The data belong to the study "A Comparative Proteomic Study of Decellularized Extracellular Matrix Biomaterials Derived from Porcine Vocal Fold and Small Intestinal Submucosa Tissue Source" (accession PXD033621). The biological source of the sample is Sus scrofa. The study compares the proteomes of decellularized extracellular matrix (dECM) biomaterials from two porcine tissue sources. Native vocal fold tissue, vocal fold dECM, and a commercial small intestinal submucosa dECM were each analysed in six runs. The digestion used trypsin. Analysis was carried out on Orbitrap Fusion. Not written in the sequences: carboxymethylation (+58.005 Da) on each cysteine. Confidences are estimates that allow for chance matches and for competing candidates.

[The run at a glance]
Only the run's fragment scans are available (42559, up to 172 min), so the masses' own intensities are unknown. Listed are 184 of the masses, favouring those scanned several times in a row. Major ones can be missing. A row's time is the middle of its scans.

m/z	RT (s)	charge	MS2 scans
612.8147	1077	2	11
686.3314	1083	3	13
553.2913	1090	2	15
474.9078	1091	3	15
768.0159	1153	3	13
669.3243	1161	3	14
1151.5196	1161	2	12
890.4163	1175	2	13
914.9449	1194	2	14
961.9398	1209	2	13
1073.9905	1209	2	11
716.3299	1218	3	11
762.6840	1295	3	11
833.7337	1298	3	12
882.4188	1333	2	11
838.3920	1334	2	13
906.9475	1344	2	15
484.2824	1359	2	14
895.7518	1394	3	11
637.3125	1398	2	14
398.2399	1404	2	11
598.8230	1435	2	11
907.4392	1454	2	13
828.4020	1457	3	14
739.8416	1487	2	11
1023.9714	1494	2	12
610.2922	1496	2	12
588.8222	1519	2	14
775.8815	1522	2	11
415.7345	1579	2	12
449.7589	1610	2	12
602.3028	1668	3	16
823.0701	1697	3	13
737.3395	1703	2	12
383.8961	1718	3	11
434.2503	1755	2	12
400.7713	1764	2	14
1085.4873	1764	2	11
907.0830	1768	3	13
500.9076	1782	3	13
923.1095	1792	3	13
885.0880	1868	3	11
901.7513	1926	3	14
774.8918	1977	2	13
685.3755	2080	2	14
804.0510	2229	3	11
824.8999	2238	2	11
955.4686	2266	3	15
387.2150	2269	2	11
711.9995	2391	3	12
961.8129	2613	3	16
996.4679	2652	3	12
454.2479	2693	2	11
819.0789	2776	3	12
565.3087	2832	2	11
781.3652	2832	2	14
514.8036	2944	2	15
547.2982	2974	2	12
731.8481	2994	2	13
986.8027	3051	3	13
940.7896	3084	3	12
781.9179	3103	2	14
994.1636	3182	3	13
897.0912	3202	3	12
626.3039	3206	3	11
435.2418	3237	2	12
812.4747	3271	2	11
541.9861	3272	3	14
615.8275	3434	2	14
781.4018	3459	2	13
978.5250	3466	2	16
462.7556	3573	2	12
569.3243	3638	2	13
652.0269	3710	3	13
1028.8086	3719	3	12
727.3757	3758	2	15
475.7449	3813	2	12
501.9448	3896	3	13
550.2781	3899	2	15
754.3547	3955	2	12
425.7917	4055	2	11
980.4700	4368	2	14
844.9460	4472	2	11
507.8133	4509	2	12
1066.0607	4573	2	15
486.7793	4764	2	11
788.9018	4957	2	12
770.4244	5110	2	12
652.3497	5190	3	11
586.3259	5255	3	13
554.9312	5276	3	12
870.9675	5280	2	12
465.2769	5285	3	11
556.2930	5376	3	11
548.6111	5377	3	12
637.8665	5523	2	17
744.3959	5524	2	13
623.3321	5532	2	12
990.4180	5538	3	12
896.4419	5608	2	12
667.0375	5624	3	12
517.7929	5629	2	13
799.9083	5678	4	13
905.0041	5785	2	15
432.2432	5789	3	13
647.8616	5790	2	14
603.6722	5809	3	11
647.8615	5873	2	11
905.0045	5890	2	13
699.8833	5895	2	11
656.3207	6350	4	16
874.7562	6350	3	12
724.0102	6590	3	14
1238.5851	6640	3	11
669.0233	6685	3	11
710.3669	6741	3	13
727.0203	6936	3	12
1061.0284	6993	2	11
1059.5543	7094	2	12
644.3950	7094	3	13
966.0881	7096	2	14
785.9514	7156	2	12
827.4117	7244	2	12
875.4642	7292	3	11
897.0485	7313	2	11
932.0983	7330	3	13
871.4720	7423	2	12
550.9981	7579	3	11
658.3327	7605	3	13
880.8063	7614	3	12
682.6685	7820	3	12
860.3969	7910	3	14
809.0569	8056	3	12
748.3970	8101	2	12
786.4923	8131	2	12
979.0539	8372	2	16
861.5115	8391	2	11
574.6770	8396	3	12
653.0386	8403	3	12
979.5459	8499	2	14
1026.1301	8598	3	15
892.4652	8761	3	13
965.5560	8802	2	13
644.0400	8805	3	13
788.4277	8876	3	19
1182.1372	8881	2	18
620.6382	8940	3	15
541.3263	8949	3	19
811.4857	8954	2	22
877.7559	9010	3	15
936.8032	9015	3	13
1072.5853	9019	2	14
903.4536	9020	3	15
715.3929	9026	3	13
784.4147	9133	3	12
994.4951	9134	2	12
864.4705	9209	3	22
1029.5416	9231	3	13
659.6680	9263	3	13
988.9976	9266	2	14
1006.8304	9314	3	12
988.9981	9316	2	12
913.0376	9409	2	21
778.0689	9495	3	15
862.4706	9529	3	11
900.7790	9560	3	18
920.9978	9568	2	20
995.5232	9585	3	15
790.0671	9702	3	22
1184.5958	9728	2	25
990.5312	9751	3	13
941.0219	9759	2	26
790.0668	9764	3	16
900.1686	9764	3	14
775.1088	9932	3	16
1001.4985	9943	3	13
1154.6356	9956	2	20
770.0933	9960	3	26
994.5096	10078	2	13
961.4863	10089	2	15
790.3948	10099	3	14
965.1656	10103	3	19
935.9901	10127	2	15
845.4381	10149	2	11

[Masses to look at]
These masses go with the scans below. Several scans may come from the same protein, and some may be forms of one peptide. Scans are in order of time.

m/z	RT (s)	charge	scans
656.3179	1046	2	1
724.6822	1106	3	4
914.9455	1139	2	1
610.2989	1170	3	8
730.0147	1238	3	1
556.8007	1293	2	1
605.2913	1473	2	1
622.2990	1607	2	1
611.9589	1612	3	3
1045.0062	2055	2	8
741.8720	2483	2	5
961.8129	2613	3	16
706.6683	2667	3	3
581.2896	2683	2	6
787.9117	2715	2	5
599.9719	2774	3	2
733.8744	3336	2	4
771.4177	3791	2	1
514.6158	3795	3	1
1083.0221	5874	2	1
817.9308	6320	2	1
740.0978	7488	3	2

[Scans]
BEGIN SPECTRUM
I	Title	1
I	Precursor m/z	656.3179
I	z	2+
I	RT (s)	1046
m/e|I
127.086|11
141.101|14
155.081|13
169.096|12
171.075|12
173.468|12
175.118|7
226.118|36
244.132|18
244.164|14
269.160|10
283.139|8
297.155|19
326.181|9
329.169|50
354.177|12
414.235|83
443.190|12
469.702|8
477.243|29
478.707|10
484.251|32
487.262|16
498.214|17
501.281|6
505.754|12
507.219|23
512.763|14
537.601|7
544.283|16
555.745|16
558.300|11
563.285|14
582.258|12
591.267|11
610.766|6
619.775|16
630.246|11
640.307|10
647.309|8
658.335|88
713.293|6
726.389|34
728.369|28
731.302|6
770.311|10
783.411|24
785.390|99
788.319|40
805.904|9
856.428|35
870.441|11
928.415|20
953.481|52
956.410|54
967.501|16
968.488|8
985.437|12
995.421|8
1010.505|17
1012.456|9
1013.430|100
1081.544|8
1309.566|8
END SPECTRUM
Best hit: GETGPSGPAGPTGAR (confidence 0.90)
Ions assigned: 175.118 y1 | 484.251 y11^2+ | 501.281 y5 | 512.763 y12^2+ | 558.300 y6 | 563.285 y13^2+ | 647.309 precursor-18^2+ | 726.389 y8 | 783.411 y9 | 870.441 y10 | 967.501 y11

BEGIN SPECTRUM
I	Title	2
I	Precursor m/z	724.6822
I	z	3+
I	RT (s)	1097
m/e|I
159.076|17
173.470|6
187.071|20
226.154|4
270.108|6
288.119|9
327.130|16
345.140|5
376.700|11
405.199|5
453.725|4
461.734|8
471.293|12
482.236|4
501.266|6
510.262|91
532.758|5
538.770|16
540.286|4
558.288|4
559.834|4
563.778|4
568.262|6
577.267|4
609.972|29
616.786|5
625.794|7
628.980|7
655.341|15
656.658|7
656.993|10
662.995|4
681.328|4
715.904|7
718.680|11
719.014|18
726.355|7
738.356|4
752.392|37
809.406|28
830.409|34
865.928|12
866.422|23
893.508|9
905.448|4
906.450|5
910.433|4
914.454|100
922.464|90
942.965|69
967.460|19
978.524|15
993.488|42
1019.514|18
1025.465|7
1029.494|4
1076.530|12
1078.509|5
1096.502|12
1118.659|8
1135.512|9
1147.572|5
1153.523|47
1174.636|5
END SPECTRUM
Best hit: GETGPAGRP[+15.9949]GEAGPP[+15.9949]GPPGPAGEK (confidence 0.70)
Ions assigned: 159.076 a2 | 187.071 b2 | 270.108 b3-18 | 288.119 b3 | 327.130 b4-18 | 345.140 b4 | 376.700 y8^2+ | 461.734 y10^2+ | 501.266 y5 | 510.262 y11^2+ | 538.770 y12^2+ | 558.288 y6 | 568.262 b13-18^2+ | 577.267 b13^2+ | 616.786 b14-18^2+ | 625.794 b14^2+ | 628.980 y21^3+ | 655.341 y7 | 718.680 precursor-18^3+ | 719.014 precursor-17^3+ | 726.355 b8 | 752.392 y8 | 809.406 y9 | 830.409 y18^2+ | 865.928 y19^2+ | 914.454 y20^2+ | 922.464 y10 | 942.965 y21^2+ | 993.488 y22^2+ | 1019.514 y11 | 1025.465 b11 | 1076.530 y12 | 1096.502 b12 | 1135.512 b13-18 | 1147.572 y13 | 1153.523 b13

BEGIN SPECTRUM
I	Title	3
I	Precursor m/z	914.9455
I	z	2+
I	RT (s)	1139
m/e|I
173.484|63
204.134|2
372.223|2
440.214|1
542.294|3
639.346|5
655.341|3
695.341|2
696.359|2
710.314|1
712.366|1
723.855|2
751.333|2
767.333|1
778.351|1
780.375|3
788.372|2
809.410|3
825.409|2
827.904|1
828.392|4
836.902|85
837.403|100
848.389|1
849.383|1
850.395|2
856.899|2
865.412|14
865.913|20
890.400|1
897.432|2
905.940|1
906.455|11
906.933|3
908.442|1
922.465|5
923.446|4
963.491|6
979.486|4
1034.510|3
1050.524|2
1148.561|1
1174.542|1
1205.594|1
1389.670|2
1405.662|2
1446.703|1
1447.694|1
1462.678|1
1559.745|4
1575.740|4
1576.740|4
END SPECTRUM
Best hit: VGP[+15.9949]P[+15.9949]GPSGNAGPP[+15.9949]GPP[+15.9949]GPAGK (confidence 0.60); else VGP[+15.9949]P[+15.9949]GPSGNAGPPGP[+15.9949]P[+15.9949]GPAGK (confidence 0.15)
Same sequence; the site is what is uncertain.
Ions assigned, assuming the first: 204.134 y2 | 372.223 y4 | 440.214 b5 | 542.294 y6 | 639.346 y7 | 695.341 y16^2+ | 696.359 y8 | 723.855 y17^2+ | 780.375 y18^2+ | 809.410 y9 | 827.904 y19-18^2+ | 828.392 y19-17^2+ | 836.902 y19^2+ | 837.403 y19^2+ M+1 | 848.389 b10-18 | 849.383 b10-17 | 856.899 y20-17^2+ | 865.412 y20^2+ | 865.913 y20^2+ M+1 | 905.940 precursor-18^2+ | 906.455 y10 | 963.491 y11 | 1034.510 y12 | 1148.561 y13 | 1205.594 y14 | 1389.670 y16 | 1446.703 y17 | 1447.694 y17 M+1 | 1559.745 y18

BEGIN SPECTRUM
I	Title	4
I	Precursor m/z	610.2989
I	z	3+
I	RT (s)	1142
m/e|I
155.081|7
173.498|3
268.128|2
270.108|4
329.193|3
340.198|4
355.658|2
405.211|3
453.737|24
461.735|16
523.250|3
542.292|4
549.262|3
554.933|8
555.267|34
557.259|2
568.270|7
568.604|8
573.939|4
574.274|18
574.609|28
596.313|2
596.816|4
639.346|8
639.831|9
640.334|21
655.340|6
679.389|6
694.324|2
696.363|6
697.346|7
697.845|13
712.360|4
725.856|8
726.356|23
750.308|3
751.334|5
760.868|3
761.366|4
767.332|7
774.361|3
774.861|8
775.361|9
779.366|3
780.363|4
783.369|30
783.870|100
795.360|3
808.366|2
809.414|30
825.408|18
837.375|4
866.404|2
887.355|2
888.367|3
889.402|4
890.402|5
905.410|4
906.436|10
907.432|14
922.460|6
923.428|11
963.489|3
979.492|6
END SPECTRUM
Best hit: unknown

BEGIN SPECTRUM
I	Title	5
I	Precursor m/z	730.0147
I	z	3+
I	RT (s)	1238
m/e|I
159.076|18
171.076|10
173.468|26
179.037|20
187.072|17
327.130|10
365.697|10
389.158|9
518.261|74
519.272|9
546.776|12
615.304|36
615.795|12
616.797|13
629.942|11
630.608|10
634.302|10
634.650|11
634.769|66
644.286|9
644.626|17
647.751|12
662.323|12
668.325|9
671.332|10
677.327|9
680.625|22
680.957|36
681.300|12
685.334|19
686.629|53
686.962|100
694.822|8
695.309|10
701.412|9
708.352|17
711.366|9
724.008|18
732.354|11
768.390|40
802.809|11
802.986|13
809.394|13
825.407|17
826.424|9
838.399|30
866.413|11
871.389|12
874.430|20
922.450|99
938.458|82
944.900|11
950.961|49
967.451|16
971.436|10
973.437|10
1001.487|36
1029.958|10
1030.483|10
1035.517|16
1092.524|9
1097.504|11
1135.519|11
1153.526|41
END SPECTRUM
Best hit: GETGPAGRP[+15.9949]GEAGPP[+15.9949]GPP[+15.9949]GPAGEK (confidence 0.35)
Ions assigned: 159.076 a2 | 171.076 P[+15.9949]G internal | 187.072 b2 | 327.130 b4-18 | 518.261 y11^2+ | 546.776 y12^2+ | 671.332 y7 | 708.352 b8-18 | 724.008 precursor-18^3+ | 768.390 y8 | 825.407 y9 | 838.399 y18^2+ | 922.450 y20^2+ | 938.458 y10 | 950.961 y21^2+ | 1001.487 y22^2+ | 1035.517 y11 | 1092.524 y12 | 1135.519 b13-18 | 1153.526 b13

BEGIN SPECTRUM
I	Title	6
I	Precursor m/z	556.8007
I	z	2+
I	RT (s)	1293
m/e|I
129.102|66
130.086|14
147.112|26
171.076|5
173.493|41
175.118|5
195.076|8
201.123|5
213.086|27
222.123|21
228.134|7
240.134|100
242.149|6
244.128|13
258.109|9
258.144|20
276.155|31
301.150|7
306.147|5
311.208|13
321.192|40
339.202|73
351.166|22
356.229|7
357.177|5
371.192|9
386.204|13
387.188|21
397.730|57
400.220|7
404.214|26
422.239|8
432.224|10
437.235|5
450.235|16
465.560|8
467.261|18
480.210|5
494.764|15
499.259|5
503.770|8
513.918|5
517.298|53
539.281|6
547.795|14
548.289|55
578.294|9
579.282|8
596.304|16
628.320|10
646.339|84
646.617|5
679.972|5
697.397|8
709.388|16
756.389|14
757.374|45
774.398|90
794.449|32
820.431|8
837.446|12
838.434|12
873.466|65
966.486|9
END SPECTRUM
Best hit: [-17.0265]-QKVQELQEK (confidence 0.99)
Ions assigned: 129.102 y1-18 | 130.086 y1-17 | 147.112 y1 | 222.123 b2-18 | 228.134 VQ internal | 240.134 b2 | 242.149 LQ internal | 258.109 QE internal | 258.144 y2-18 | 276.155 y2 | 311.208 a3 | 321.192 b3-18 | 339.202 b3 | 356.229 KVQ internal | 357.177 VQE internal | 371.192 QEL internal | 386.204 y3-18 | 387.188 y3-17 | 404.214 y3 | 437.235 y7^2+ | 450.235 b4-17 | 467.261 b4 | 517.298 y4 | 547.795 precursor-18^2+ | 548.289 precursor-17^2+ | 578.294 b5-18 | 579.282 b5-17 | 596.304 b5 | 646.339 y5 | 709.388 b6 | 756.389 y6-18 | 757.374 y6-17 | 774.398 y6 | 837.446 b7 | 873.466 y7 | 966.486 b8

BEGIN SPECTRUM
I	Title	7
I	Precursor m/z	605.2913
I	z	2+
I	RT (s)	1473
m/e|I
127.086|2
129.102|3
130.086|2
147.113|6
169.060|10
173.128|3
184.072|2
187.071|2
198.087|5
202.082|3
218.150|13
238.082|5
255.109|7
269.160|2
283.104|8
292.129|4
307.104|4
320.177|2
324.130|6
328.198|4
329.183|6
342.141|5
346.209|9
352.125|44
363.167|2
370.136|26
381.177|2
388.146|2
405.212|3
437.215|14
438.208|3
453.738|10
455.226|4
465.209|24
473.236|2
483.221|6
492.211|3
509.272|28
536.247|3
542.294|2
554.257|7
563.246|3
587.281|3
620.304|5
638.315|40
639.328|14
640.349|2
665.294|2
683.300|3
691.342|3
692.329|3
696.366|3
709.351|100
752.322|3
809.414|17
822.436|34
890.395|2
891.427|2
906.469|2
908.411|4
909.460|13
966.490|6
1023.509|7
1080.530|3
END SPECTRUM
Best hit: EGGGSLAEYQAK (confidence 0.99)
Ions assigned: 129.102 y1-18 | 130.086 y1-17 | 147.113 y1 | 169.060 b2-18 | 184.072 GGS-18 internal | 187.071 b2 | 202.082 GGS internal | 218.150 y2 | 283.104 b4-18 | 292.129 YQ internal | 328.198 y3-18 | 329.183 y3-17 | 346.209 y3 | 363.167 YQA internal | 370.136 b5-18 | 388.146 b5 | 483.221 b6-18 | 492.211 AEYQ internal | 509.272 y4 | 554.257 b7-18 | 620.304 y5-18 | 638.315 y5 | 683.300 b8-18 | 691.342 y6-18 | 692.329 y6-17 | 709.351 y6 | 822.436 y7 | 909.460 y8 | 966.490 y9 | 1023.509 y10 | 1080.530 y11

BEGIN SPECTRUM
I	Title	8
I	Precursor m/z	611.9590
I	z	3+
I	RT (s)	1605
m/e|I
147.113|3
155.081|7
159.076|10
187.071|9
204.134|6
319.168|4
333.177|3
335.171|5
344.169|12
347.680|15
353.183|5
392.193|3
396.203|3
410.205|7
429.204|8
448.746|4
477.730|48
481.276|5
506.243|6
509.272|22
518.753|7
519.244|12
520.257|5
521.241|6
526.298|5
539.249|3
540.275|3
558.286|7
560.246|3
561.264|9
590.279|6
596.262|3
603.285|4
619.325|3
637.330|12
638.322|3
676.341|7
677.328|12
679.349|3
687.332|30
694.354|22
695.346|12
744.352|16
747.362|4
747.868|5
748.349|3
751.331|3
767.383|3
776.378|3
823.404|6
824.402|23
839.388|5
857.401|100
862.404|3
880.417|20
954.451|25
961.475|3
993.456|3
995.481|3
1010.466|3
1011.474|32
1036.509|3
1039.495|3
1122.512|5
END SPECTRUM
Best hit: GEPGPTGVQGPP[+15.9949]GPAGEEGK (confidence 0.90)
Ions assigned: 147.113 y1 | 155.081 PG internal | 159.076 a2 | 187.071 b2 | 204.134 y2 | 333.177 y3 | 344.169 y7^2+ | 353.183 PGPT internal | 410.205 PGPTG internal | 429.204 y9^2+ | 477.730 y10^2+ | 506.243 y11^2+ | 509.272 PGPTGV internal | 519.244 y5 | 521.241 b6-18 | 539.249 b6 | 540.275 PTGVQG internal | 561.264 y12-18^2+ | 590.279 y6 | 596.262 b7 | 677.328 b8-18 | 687.332 y7 | 744.352 y8 | 747.362 y16^2+ | 747.868 y16^2+ M+1 | 824.402 y18^2+ | 839.388 y9-18 | 857.401 y9 | 862.404 b10-18 | 880.417 b10 | 954.451 y10 | 993.456 y11-18 | 1011.474 y11 | 1122.512 y12-17

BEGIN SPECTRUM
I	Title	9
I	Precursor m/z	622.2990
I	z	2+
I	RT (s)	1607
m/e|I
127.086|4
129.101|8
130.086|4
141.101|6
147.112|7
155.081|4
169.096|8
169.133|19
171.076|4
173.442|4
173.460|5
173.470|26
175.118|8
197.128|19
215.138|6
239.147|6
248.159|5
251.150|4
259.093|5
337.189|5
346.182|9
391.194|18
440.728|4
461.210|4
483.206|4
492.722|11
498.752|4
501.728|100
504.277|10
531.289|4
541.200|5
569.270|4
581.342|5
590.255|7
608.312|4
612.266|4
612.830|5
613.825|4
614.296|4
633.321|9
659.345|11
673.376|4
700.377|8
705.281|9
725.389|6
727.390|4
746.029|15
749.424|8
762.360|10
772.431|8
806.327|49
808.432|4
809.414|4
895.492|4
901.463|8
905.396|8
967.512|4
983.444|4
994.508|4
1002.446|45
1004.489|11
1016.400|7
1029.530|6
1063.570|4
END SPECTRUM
Best hit: AGIPVTDEN[+0.9840]GNR (confidence 0.98)
Ions assigned: 169.133 PV-28 internal | 175.118 y1 | 197.128 PV internal | 346.182 y3 | 461.210 y4 | 492.722 y9-18^2+ | 501.728 y9^2+ | 590.255 y5 | 705.281 y6 | 806.327 y7 | 905.396 y8 | 1002.446 y9

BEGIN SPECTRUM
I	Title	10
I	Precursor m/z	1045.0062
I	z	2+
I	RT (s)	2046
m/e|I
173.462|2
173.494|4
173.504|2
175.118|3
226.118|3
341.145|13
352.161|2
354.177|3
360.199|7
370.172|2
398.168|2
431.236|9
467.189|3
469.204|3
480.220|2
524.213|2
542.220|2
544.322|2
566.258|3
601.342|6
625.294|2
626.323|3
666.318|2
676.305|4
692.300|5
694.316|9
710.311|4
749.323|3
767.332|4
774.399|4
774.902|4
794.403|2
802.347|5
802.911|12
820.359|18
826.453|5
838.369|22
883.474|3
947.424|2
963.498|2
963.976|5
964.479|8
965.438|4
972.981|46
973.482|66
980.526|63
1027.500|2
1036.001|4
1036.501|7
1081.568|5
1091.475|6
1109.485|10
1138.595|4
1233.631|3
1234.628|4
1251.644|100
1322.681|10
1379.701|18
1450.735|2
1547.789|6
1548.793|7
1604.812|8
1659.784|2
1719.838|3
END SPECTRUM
Best hit: GSPGADGPAGAP[+15.9949]GTPGPQGIAGQR (confidence 0.90)
Ions assigned: 175.118 y1 | 226.118 PQ internal | 341.145 PGAD internal | 352.161 b5-18 | 360.199 y3 | 370.172 b5 | 398.168 PGADG internal | 431.236 y4 | 467.189 b6-18 | 524.213 b7-18 | 542.220 b7 | 544.322 y5 | 601.342 y6 | 626.323 y13^2+ | 692.300 b9-18 | 710.311 b9 | 749.323 b10-18 | 767.332 b10 | 774.399 y17^2+ | 774.902 y17^2+ M+1 | 794.403 y18-17^2+ | 802.911 y18^2+ | 820.359 b11-18 | 826.453 y8 | 838.369 b11 | 883.474 y9 | 963.498 y10-17 | 963.976 y22-18^2+ | 964.479 y22-18^2+ M+1 | 972.981 y22^2+ | 973.482 y22^2+ M+1 | 980.526 y10 | 1036.001 precursor-18^2+ | 1036.501 precursor-17^2+ | 1081.568 y11 | 1091.475 b14-18 | 1109.485 b14 | 1138.595 y12 | 1233.631 y13-18 | 1234.628 y13-17 | 1251.644 y13 | 1322.681 y14 | 1379.701 y15 | 1450.735 y16 | 1547.789 y17 | 1548.793 y17 M+1 | 1604.812 y18 | 1719.838 y19

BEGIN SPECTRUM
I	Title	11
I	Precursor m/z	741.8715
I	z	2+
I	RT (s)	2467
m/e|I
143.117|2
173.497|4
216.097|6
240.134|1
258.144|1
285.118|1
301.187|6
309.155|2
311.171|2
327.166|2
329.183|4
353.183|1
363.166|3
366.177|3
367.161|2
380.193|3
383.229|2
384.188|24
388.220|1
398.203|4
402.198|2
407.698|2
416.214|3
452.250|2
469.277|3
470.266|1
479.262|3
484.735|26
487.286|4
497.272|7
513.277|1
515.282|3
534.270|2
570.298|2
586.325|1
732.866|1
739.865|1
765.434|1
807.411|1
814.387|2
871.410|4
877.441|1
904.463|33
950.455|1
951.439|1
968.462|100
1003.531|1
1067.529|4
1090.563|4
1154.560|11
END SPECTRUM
Best hit: SAGISVPGPM[+15.9949]GPSGPR (confidence 0.99)
Ions assigned: 216.097 b3 | 240.134 GIS-18 internal | 258.144 GIS internal | 301.187 a4 | 311.171 b4-18 | 329.183 b4 | 388.220 a5 | 398.203 b5-18 | 407.698 y8^2+ | 416.214 b5 | 484.735 y10^2+ | 487.286 a6 | 497.272 b6-18 | 513.277 y5 | 515.282 b6 | 534.270 y11^2+ | 570.298 y6 | 732.866 precursor-18^2+ | 807.411 y9-64 | 814.387 y8 | 871.410 y9 | 904.463 y10-64 | 950.455 y10-18 | 951.439 y10-17 | 968.462 y10 | 1003.531 y11-64 | 1067.529 b12 | 1090.563 y12-64 | 1154.560 b13

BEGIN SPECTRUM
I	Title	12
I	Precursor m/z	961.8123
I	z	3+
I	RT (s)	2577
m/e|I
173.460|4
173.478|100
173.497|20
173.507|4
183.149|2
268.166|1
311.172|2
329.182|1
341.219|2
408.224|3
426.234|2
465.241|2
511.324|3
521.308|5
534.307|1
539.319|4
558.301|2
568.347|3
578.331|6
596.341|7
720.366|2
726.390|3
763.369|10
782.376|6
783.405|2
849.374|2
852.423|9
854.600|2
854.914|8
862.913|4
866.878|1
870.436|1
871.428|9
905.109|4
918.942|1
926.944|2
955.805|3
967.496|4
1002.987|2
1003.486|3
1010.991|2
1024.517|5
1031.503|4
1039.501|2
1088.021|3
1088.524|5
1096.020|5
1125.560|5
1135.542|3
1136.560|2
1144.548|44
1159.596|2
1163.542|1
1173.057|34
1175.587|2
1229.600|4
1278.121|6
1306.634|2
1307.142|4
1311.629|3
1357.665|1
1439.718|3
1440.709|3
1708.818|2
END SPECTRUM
Best hit: GLTGPIGPP[+15.9949]GPAGAP[+15.9949]GDKGETGPSGPAGPTGAR (confidence 0.50); else GLTGPIGPP[+15.9949]GP[+15.9949]AGAPGDKGETGPSGPAGPTGAR (confidence 0.15); else GLTGPIGP[+15.9949]P[+15.9949]GPAGAPGDKGETGPSGPAGPTGAR (confidence 0.10)
Same sequence; the site is what is uncertain.
Ions assigned, assuming the first: 268.166 GPI internal | 311.172 b4-18 | 329.182 b4 | 408.224 b5-18 | 426.234 b5 | 511.324 a6 | 521.308 b6-18 | 539.319 b6 | 558.301 y6 | 568.347 a7 | 578.331 b7-18 | 596.341 b7 | 720.366 y16^2+ | 726.390 y8 | 783.405 y9 | 852.423 y10-18 | 862.913 y19^2+ | 870.436 y10 | 871.428 b20-17^2+ | 905.109 y31^3+ | 926.944 y21^2+ | 955.805 precursor-18^3+ | 967.496 y11 | 1010.991 y23^2+ | 1024.517 y12 | 1039.501 y24^2+ | 1096.020 y25^2+ | 1125.560 y13 | 1135.542 y26-18^2+ | 1144.548 y26^2+ | 1159.596 b14 | 1173.057 y27^2+ | 1229.600 y28^2+ | 1278.121 y29^2+ | 1306.634 y30^2+ | 1307.142 y30^2+ M+1 | 1311.629 y15 | 1439.718 y16 | 1440.709 y16 M+1

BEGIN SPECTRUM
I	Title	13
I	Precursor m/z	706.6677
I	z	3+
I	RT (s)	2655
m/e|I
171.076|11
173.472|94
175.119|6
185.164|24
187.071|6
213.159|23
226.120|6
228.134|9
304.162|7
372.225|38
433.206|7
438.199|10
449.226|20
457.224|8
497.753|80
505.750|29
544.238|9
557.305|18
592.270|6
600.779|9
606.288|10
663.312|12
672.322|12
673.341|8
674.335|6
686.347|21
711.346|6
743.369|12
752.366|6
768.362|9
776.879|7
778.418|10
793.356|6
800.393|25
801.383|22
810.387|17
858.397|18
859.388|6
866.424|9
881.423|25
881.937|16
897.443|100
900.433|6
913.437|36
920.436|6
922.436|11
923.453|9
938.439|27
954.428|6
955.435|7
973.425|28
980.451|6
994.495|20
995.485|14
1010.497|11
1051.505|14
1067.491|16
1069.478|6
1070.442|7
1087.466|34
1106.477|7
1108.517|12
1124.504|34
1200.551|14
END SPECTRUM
Best hit: no reliable match

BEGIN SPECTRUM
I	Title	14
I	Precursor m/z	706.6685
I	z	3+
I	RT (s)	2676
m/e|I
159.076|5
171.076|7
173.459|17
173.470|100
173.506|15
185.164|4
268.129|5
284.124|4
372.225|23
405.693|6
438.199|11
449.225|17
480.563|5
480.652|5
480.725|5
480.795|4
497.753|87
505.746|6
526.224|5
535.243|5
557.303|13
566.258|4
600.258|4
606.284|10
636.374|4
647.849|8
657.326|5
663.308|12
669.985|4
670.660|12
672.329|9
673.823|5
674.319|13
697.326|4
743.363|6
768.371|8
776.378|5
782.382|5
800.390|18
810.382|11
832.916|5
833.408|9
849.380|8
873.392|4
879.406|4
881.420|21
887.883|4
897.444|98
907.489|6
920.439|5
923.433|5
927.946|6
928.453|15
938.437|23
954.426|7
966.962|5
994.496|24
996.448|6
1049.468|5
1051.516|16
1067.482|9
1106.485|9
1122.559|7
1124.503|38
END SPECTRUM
Best hit: GEP[+15.9949]GPP[+15.9949]GPAGFAGPPGADGQPGAK (confidence 0.60); else GEPGP[+15.9949]P[+15.9949]GPAGFAGPPGADGQPGAK (confidence 0.05)
Same sequence; the site is what is uncertain.
Ions assigned, assuming the first: 159.076 a2 | 171.076 P[+15.9949]G internal | 268.129 P[+15.9949]GP internal | 372.225 y4 | 438.199 P[+15.9949]GPP[+15.9949]G internal | 449.225 y10^2+ | 497.753 y11^2+ | 526.224 PGADGQ internal | 557.303 y6 | 672.329 y7 | 743.363 y8 | 776.378 y18^2+ | 782.382 y9-18 | 800.390 y9 | 832.916 y19^2+ | 849.380 b10 | 881.420 y20^2+ | 897.444 y10 | 994.496 y11 | 996.448 b11 | 1049.468 b12-18 | 1051.516 y12 | 1067.482 b12 | 1106.485 b13-18 | 1122.559 y13 | 1124.503 b13

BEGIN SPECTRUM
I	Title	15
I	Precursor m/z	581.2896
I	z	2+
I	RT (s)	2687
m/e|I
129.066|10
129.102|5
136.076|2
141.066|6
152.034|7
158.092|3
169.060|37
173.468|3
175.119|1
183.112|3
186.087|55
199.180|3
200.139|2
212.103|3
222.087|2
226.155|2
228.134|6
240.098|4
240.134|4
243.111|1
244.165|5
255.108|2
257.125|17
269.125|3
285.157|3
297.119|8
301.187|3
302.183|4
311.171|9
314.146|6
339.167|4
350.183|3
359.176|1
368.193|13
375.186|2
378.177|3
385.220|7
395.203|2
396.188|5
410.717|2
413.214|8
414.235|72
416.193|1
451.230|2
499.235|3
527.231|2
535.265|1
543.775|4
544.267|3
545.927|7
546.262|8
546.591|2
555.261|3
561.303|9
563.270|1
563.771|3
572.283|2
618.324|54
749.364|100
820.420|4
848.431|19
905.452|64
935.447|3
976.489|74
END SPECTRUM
Best hit: GQAGVMGFP[+15.9949]GPK (confidence 0.99)
Ions assigned: 129.066 AG internal | 129.102 y1-18 | 158.092 a2 | 169.060 b2-17 | 186.087 b2 | 226.155 y2-18 | 228.134 AGV internal | 240.098 b3-17 | 244.165 y2 | 257.125 b3 | 297.119 b4-17 | 301.187 y3 | 314.146 b4 | 359.176 AGVM internal | 375.186 y7^2+ | 385.220 a5 | 395.203 b5-18 | 396.188 b5-17 | 413.214 b5 | 414.235 y4 | 527.231 b6-17 | 561.303 y5 | 572.283 precursor-18^2+ | 618.324 y6 | 749.364 y7 | 848.431 y8 | 905.452 y9 | 976.489 y10

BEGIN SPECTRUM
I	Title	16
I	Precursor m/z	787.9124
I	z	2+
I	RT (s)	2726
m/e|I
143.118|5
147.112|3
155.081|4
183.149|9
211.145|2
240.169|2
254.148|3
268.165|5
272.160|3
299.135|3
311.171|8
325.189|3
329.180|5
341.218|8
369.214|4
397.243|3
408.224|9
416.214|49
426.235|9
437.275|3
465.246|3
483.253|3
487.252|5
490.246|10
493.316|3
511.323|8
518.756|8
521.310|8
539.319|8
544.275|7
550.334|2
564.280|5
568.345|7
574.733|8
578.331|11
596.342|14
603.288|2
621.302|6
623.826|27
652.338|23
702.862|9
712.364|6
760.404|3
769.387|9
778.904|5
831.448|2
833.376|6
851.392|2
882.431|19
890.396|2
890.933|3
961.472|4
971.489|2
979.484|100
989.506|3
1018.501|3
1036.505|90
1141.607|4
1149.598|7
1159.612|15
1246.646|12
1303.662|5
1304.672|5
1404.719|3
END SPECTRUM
Best hit: GLTGPIGPP[+15.9949]GPAGAPGDK (confidence 0.90)
Ions assigned: 143.118 a2 | 147.112 y1 | 155.081 GP internal | 183.149 PI-28 internal | 211.145 PI internal | 254.148 b3-18 | 268.165 GPI internal | 272.160 b3 | 311.171 b4-18 | 325.189 GPIG internal | 329.180 b4 | 369.214 LTGP internal | 408.224 b5-18 | 416.214 y4 | 426.235 b5 | 487.252 y5 | 490.246 y11^2+ | 511.323 a6 | 518.756 y12^2+ | 521.310 b6-18 | 539.319 b6 | 544.275 y6 | 568.345 a7 | 578.331 b7-18 | 596.342 b7 | 623.826 y14^2+ | 652.338 y15^2+ | 702.862 y16^2+ | 712.364 y8 | 769.387 y9 | 778.904 precursor-18^2+ | 882.431 y10 | 961.472 y11-18 | 979.484 y11 | 1018.501 y12-18 | 1036.505 y12 | 1141.607 b14-18 | 1149.598 y13 | 1159.612 b14 | 1246.646 y14 | 1303.662 y15 | 1304.672 y15 M+1 | 1404.719 y16

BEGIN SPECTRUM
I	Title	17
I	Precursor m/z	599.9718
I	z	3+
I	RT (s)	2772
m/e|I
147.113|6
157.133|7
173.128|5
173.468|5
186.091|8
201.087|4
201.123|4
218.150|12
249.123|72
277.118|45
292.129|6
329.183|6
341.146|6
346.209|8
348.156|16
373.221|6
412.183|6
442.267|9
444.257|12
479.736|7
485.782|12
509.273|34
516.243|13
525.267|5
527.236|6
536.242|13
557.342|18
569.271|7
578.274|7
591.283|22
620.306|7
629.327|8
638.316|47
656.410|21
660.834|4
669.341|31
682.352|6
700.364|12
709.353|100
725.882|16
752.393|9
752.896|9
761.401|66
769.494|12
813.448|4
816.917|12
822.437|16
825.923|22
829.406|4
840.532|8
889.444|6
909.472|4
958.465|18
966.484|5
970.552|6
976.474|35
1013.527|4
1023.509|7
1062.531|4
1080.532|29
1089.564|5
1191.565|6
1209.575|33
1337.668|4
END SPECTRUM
Relative to scan 7, the neutral mass is about 588.33 Da heavier. Recurring here: scan 7's y4, y5, y6, y7, y8, y9, y10 and y11. Shifted by that mass: scan 7's b5 to 976.474 (b10 here).
Best hit: FEALKEGGGSLAEYQAK (confidence 0.99)
Ions assigned: 147.113 y1 | 201.087 EA internal | 201.123 y2-17 | 218.150 y2 | 249.123 a2 | 277.118 b2 | 292.129 YQ internal | 329.183 y3-17 | 346.209 y3 | 348.156 b3 | 442.267 EALK internal | 479.736 b10-18^2+ | 509.273 y4 | 620.306 y5-18 | 638.316 y5 | 669.341 y13^2+ | 700.364 b6-18 | 709.353 y6 | 725.882 y14^2+ | 752.393 y15-18^2+ | 752.896 y15-18^2+ M+1 | 761.401 y15^2+ | 816.917 y16-18^2+ | 822.437 y7 | 825.923 y16^2+ | 889.444 b9 | 909.472 y8 | 958.465 b10-18 | 966.484 y9 | 976.474 b10 | 1023.509 y10 | 1062.531 y11-18 | 1080.532 y11 | 1089.564 b11 | 1191.565 y12-18 | 1209.575 y12 | 1337.668 y13

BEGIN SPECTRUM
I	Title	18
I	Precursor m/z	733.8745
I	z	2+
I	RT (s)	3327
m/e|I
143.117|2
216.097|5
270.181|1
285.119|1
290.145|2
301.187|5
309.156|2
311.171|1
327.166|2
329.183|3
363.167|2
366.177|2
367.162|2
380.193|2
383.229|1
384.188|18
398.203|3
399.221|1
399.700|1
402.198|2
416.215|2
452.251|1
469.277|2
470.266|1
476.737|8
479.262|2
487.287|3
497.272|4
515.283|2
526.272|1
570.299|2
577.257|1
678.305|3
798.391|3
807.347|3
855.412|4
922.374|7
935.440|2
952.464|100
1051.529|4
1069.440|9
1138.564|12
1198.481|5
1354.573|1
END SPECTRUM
Compared with scan 11, this peptide measures about 15.99 Da lighter. Shared peaks include scan 11's b3, b4, b5, b6 and y6. Shifted by that mass, divided by the ion's charge: scan 11's b12 to 1051.529, b13 to 1138.564, y8 to 798.391, y8^2+ to 399.700, y9 to 855.412.
Best hit: SAGISVPGPMGPSGPR (confidence 0.99)
Ions assigned: 216.097 b3 | 301.187 a4 | 311.171 b4-18 | 329.183 b4 | 398.203 b5-18 | 399.700 y8^2+ | 416.215 b5 | 476.737 y10^2+ | 487.287 a6 | 497.272 b6-18 | 515.283 b6 | 526.272 y11^2+ | 570.299 y6 | 798.391 y8 | 855.412 y9 | 935.440 y10-17 | 952.464 y10 | 1051.529 b12 | 1138.564 b13

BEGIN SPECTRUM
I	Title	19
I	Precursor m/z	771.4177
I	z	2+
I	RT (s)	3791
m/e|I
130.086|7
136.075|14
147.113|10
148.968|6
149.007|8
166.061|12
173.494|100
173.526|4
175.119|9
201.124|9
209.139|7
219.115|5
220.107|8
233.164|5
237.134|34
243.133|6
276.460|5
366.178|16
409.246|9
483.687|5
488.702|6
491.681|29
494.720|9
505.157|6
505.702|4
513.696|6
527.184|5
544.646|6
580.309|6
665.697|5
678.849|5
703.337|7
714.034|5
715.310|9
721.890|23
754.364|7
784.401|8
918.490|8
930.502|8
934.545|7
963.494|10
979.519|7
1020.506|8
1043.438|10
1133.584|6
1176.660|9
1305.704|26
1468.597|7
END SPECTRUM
Best hit: VHEELQNLGLYVK (confidence 0.99)
Ions assigned: 130.086 y1-17 | 136.075 Imm-Y | 147.113 y1 | 209.139 a2 | 237.134 b2 | 366.178 b3 | 409.246 y3 | 721.890 y12^2+ | 934.545 y8 | 963.494 b8 | 1020.506 b9 | 1133.584 b10 | 1176.660 y10 | 1305.704 y11

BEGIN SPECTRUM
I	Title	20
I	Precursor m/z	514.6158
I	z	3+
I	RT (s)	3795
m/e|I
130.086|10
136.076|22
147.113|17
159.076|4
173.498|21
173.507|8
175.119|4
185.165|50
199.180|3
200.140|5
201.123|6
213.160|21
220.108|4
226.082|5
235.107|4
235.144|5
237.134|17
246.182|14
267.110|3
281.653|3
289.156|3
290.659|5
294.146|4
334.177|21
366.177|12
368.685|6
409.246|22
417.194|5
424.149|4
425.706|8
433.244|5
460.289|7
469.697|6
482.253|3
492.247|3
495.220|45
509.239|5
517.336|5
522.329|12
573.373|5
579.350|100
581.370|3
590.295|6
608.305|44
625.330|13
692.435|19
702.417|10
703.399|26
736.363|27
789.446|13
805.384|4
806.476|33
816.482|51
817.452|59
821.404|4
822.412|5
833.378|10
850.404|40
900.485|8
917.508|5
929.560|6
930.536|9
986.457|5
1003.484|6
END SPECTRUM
Same neutral mass as scan 19, at another charge and at about the same time. Recurring here: scan 19's b2, b3, y1 and y3.
Best hit: VHEELQNLGLYVK (confidence 0.99)
Ions assigned: 130.086 y1-17 | 136.076 Imm-Y | 147.113 y1 | 237.134 b2 | 246.182 y2 | 267.110 HE internal | 334.177 GLY internal | 366.177 b3 | 368.685 b6^2+ | 409.246 y3 | 417.194 b7-17^2+ | 425.706 b7^2+ | 433.244 GLYV internal | 482.253 b8^2+ | 495.220 b4 | 509.239 HEEL internal | 522.329 y4 | 579.350 y5 | 590.295 b5-18 | 608.305 b5 | 692.435 y6 | 736.363 b6 | 789.446 y7-17 | 806.476 y7 | 822.412 a7 | 833.378 b7-17 | 850.404 b7 | 917.508 y8-17 | 1003.484 b9-17

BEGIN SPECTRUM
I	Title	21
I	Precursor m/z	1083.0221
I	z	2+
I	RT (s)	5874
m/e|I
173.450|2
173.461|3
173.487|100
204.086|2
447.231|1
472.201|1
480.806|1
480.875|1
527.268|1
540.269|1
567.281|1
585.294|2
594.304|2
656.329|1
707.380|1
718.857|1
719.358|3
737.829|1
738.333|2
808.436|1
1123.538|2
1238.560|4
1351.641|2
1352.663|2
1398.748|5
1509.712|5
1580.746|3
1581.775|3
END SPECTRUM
Best hit: AAAEELAGTLDGEETLFQSGR (confidence 0.99)
Ions assigned: 447.231 y4 | 472.201 b5 | 567.281 b6-18 | 585.294 b6 | 594.304 y5 | 656.329 b7 | 707.380 y6 | 808.436 y7 | 1123.538 y10 | 1238.560 y11 | 1351.641 y12 | 1509.712 y14 | 1580.746 y15

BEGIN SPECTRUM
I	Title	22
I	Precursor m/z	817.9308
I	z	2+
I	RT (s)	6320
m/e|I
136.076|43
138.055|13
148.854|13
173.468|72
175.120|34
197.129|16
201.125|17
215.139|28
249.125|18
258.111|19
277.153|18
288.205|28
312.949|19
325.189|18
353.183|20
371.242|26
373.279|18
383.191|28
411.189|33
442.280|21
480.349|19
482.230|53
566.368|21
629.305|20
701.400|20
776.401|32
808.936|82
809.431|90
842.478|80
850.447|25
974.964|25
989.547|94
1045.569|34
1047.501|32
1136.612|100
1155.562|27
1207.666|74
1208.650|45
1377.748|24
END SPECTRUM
Best hit: QEGLAFFGTELAPVR (confidence 0.99)
Ions assigned: 175.120 y1 | 197.129 PV internal | 258.111 b2 | 371.242 y3 | 411.189 b4-17 | 442.280 y4 | 482.230 b5-17 | 808.936 precursor-18^2+ | 809.431 precursor-18^2+ M+1 | 842.478 y8 | 989.547 y9 | 1136.612 y10 | 1377.748 y13

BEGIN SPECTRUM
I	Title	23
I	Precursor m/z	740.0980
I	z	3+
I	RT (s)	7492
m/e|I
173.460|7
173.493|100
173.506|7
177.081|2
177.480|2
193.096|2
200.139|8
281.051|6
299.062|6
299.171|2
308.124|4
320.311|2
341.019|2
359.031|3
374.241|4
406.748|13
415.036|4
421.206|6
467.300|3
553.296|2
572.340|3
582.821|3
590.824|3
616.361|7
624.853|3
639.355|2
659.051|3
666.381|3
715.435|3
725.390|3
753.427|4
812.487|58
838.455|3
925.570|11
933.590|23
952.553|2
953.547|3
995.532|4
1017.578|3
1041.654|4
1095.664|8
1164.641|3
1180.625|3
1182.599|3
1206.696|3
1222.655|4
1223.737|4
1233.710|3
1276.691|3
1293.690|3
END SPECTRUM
Best hit: AKPALEDLRQ[+0.9840]GLLPVLENLK (confidence 0.90)
Ions assigned: 200.139 b2 | 374.241 y3 | 406.748 y7^2+ | 553.296 b10-18^2+ | 590.824 b11^2+ | 616.361 y5 | 666.381 PVLENL internal | 715.435 y6 | 725.390 b7 | 812.487 y7 | 838.455 b8 | 925.570 y8 | 952.553 y17-18^2+ | 1095.664 y10 | 1180.625 b11 | 1206.696 y11-18 | 1276.691 b12-17

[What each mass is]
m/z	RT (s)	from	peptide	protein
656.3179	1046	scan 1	GETGPSGPAGPTGAR	COL1A1
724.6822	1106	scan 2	GETGPAGRP[+15.9949]GEAGPP[+15.9949]GPPGPAGEK (uncertain)	COL1A1, if the peptide is right
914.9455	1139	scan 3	VGP[+15.9949]P[+15.9949]GPSGNAGPP[+15.9949]GPP[+15.9949]GPAGK (uncertain)	COL1A1, if the peptide is right
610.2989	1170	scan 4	unknown	-
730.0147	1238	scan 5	GETGPAGRP[+15.9949]GEAGPP[+15.9949]GPP[+15.9949]GPAGEK (only a guess)	COL1A1, if the peptide is right
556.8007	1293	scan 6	[-17.0265]-QKVQELQEK	APOA1
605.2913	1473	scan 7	EGGGSLAEYQAK	APOA1
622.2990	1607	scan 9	AGIPVTDEN[+0.9840]GNR	SFXN1
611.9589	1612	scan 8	GEPGPTGVQGPP[+15.9949]GPAGEEGK	COL1A1
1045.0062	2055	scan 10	GSPGADGPAGAP[+15.9949]GTPGPQGIAGQR	COL1A1
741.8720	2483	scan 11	SAGISVPGPM[+15.9949]GPSGPR	COL1A1
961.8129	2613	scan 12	GLTGPIGPP[+15.9949]GPAGAP[+15.9949]GDKGETGPSGPAGPTGAR (only a guess)	COL1A1, if the peptide is right
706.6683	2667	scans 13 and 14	GEP[+15.9949]GPP[+15.9949]GPAGFAGPPGADGQPGAK (uncertain)	COL1A1, if the peptide is right
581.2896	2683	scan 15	GQAGVMGFP[+15.9949]GPK	COL1A1
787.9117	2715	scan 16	GLTGPIGPP[+15.9949]GPAGAPGDK	COL1A1
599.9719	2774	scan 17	FEALKEGGGSLAEYQAK	APOA1
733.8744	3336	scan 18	SAGISVPGPMGPSGPR	COL1A1
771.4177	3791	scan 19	VHEELQNLGLYVK	GANAB
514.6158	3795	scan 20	VHEELQNLGLYVK	GANAB
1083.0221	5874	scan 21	AAAEELAGTLDGEETLFQSGR	PBXIP1
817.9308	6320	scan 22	QEGLAFFGTELAPVR	PBXIP1
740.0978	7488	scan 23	AKPALEDLRQ[+0.9840]GLLPVLENLK	APOA1

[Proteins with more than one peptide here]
- Scans 1, 8, 10, 11, 15, 16 and 18: 6 peptides of Collagen type I alpha 1 chain (COL1A1, A0A8D1NJM6). These scans cover residues 174-189, 451-470, 577-588, 766-798 and 937-960 of its 1486 residues. Scans 2, 3, 5, 12 and 14 may belong here too.
- Scans 6, 7, 17 and 23: 4 peptides of Apolipoprotein A-I (APOA1, P18648). These scans cover residues 155-163, 201-217 and 229-248 of its 265 residues.
- Scans 21 and 22: 2 peptides of PBX homeobox interacting protein 1 (PBXIP1, A0A8D1LQX8). These scans cover residues 47-67 and 640-654 of its 770 residues.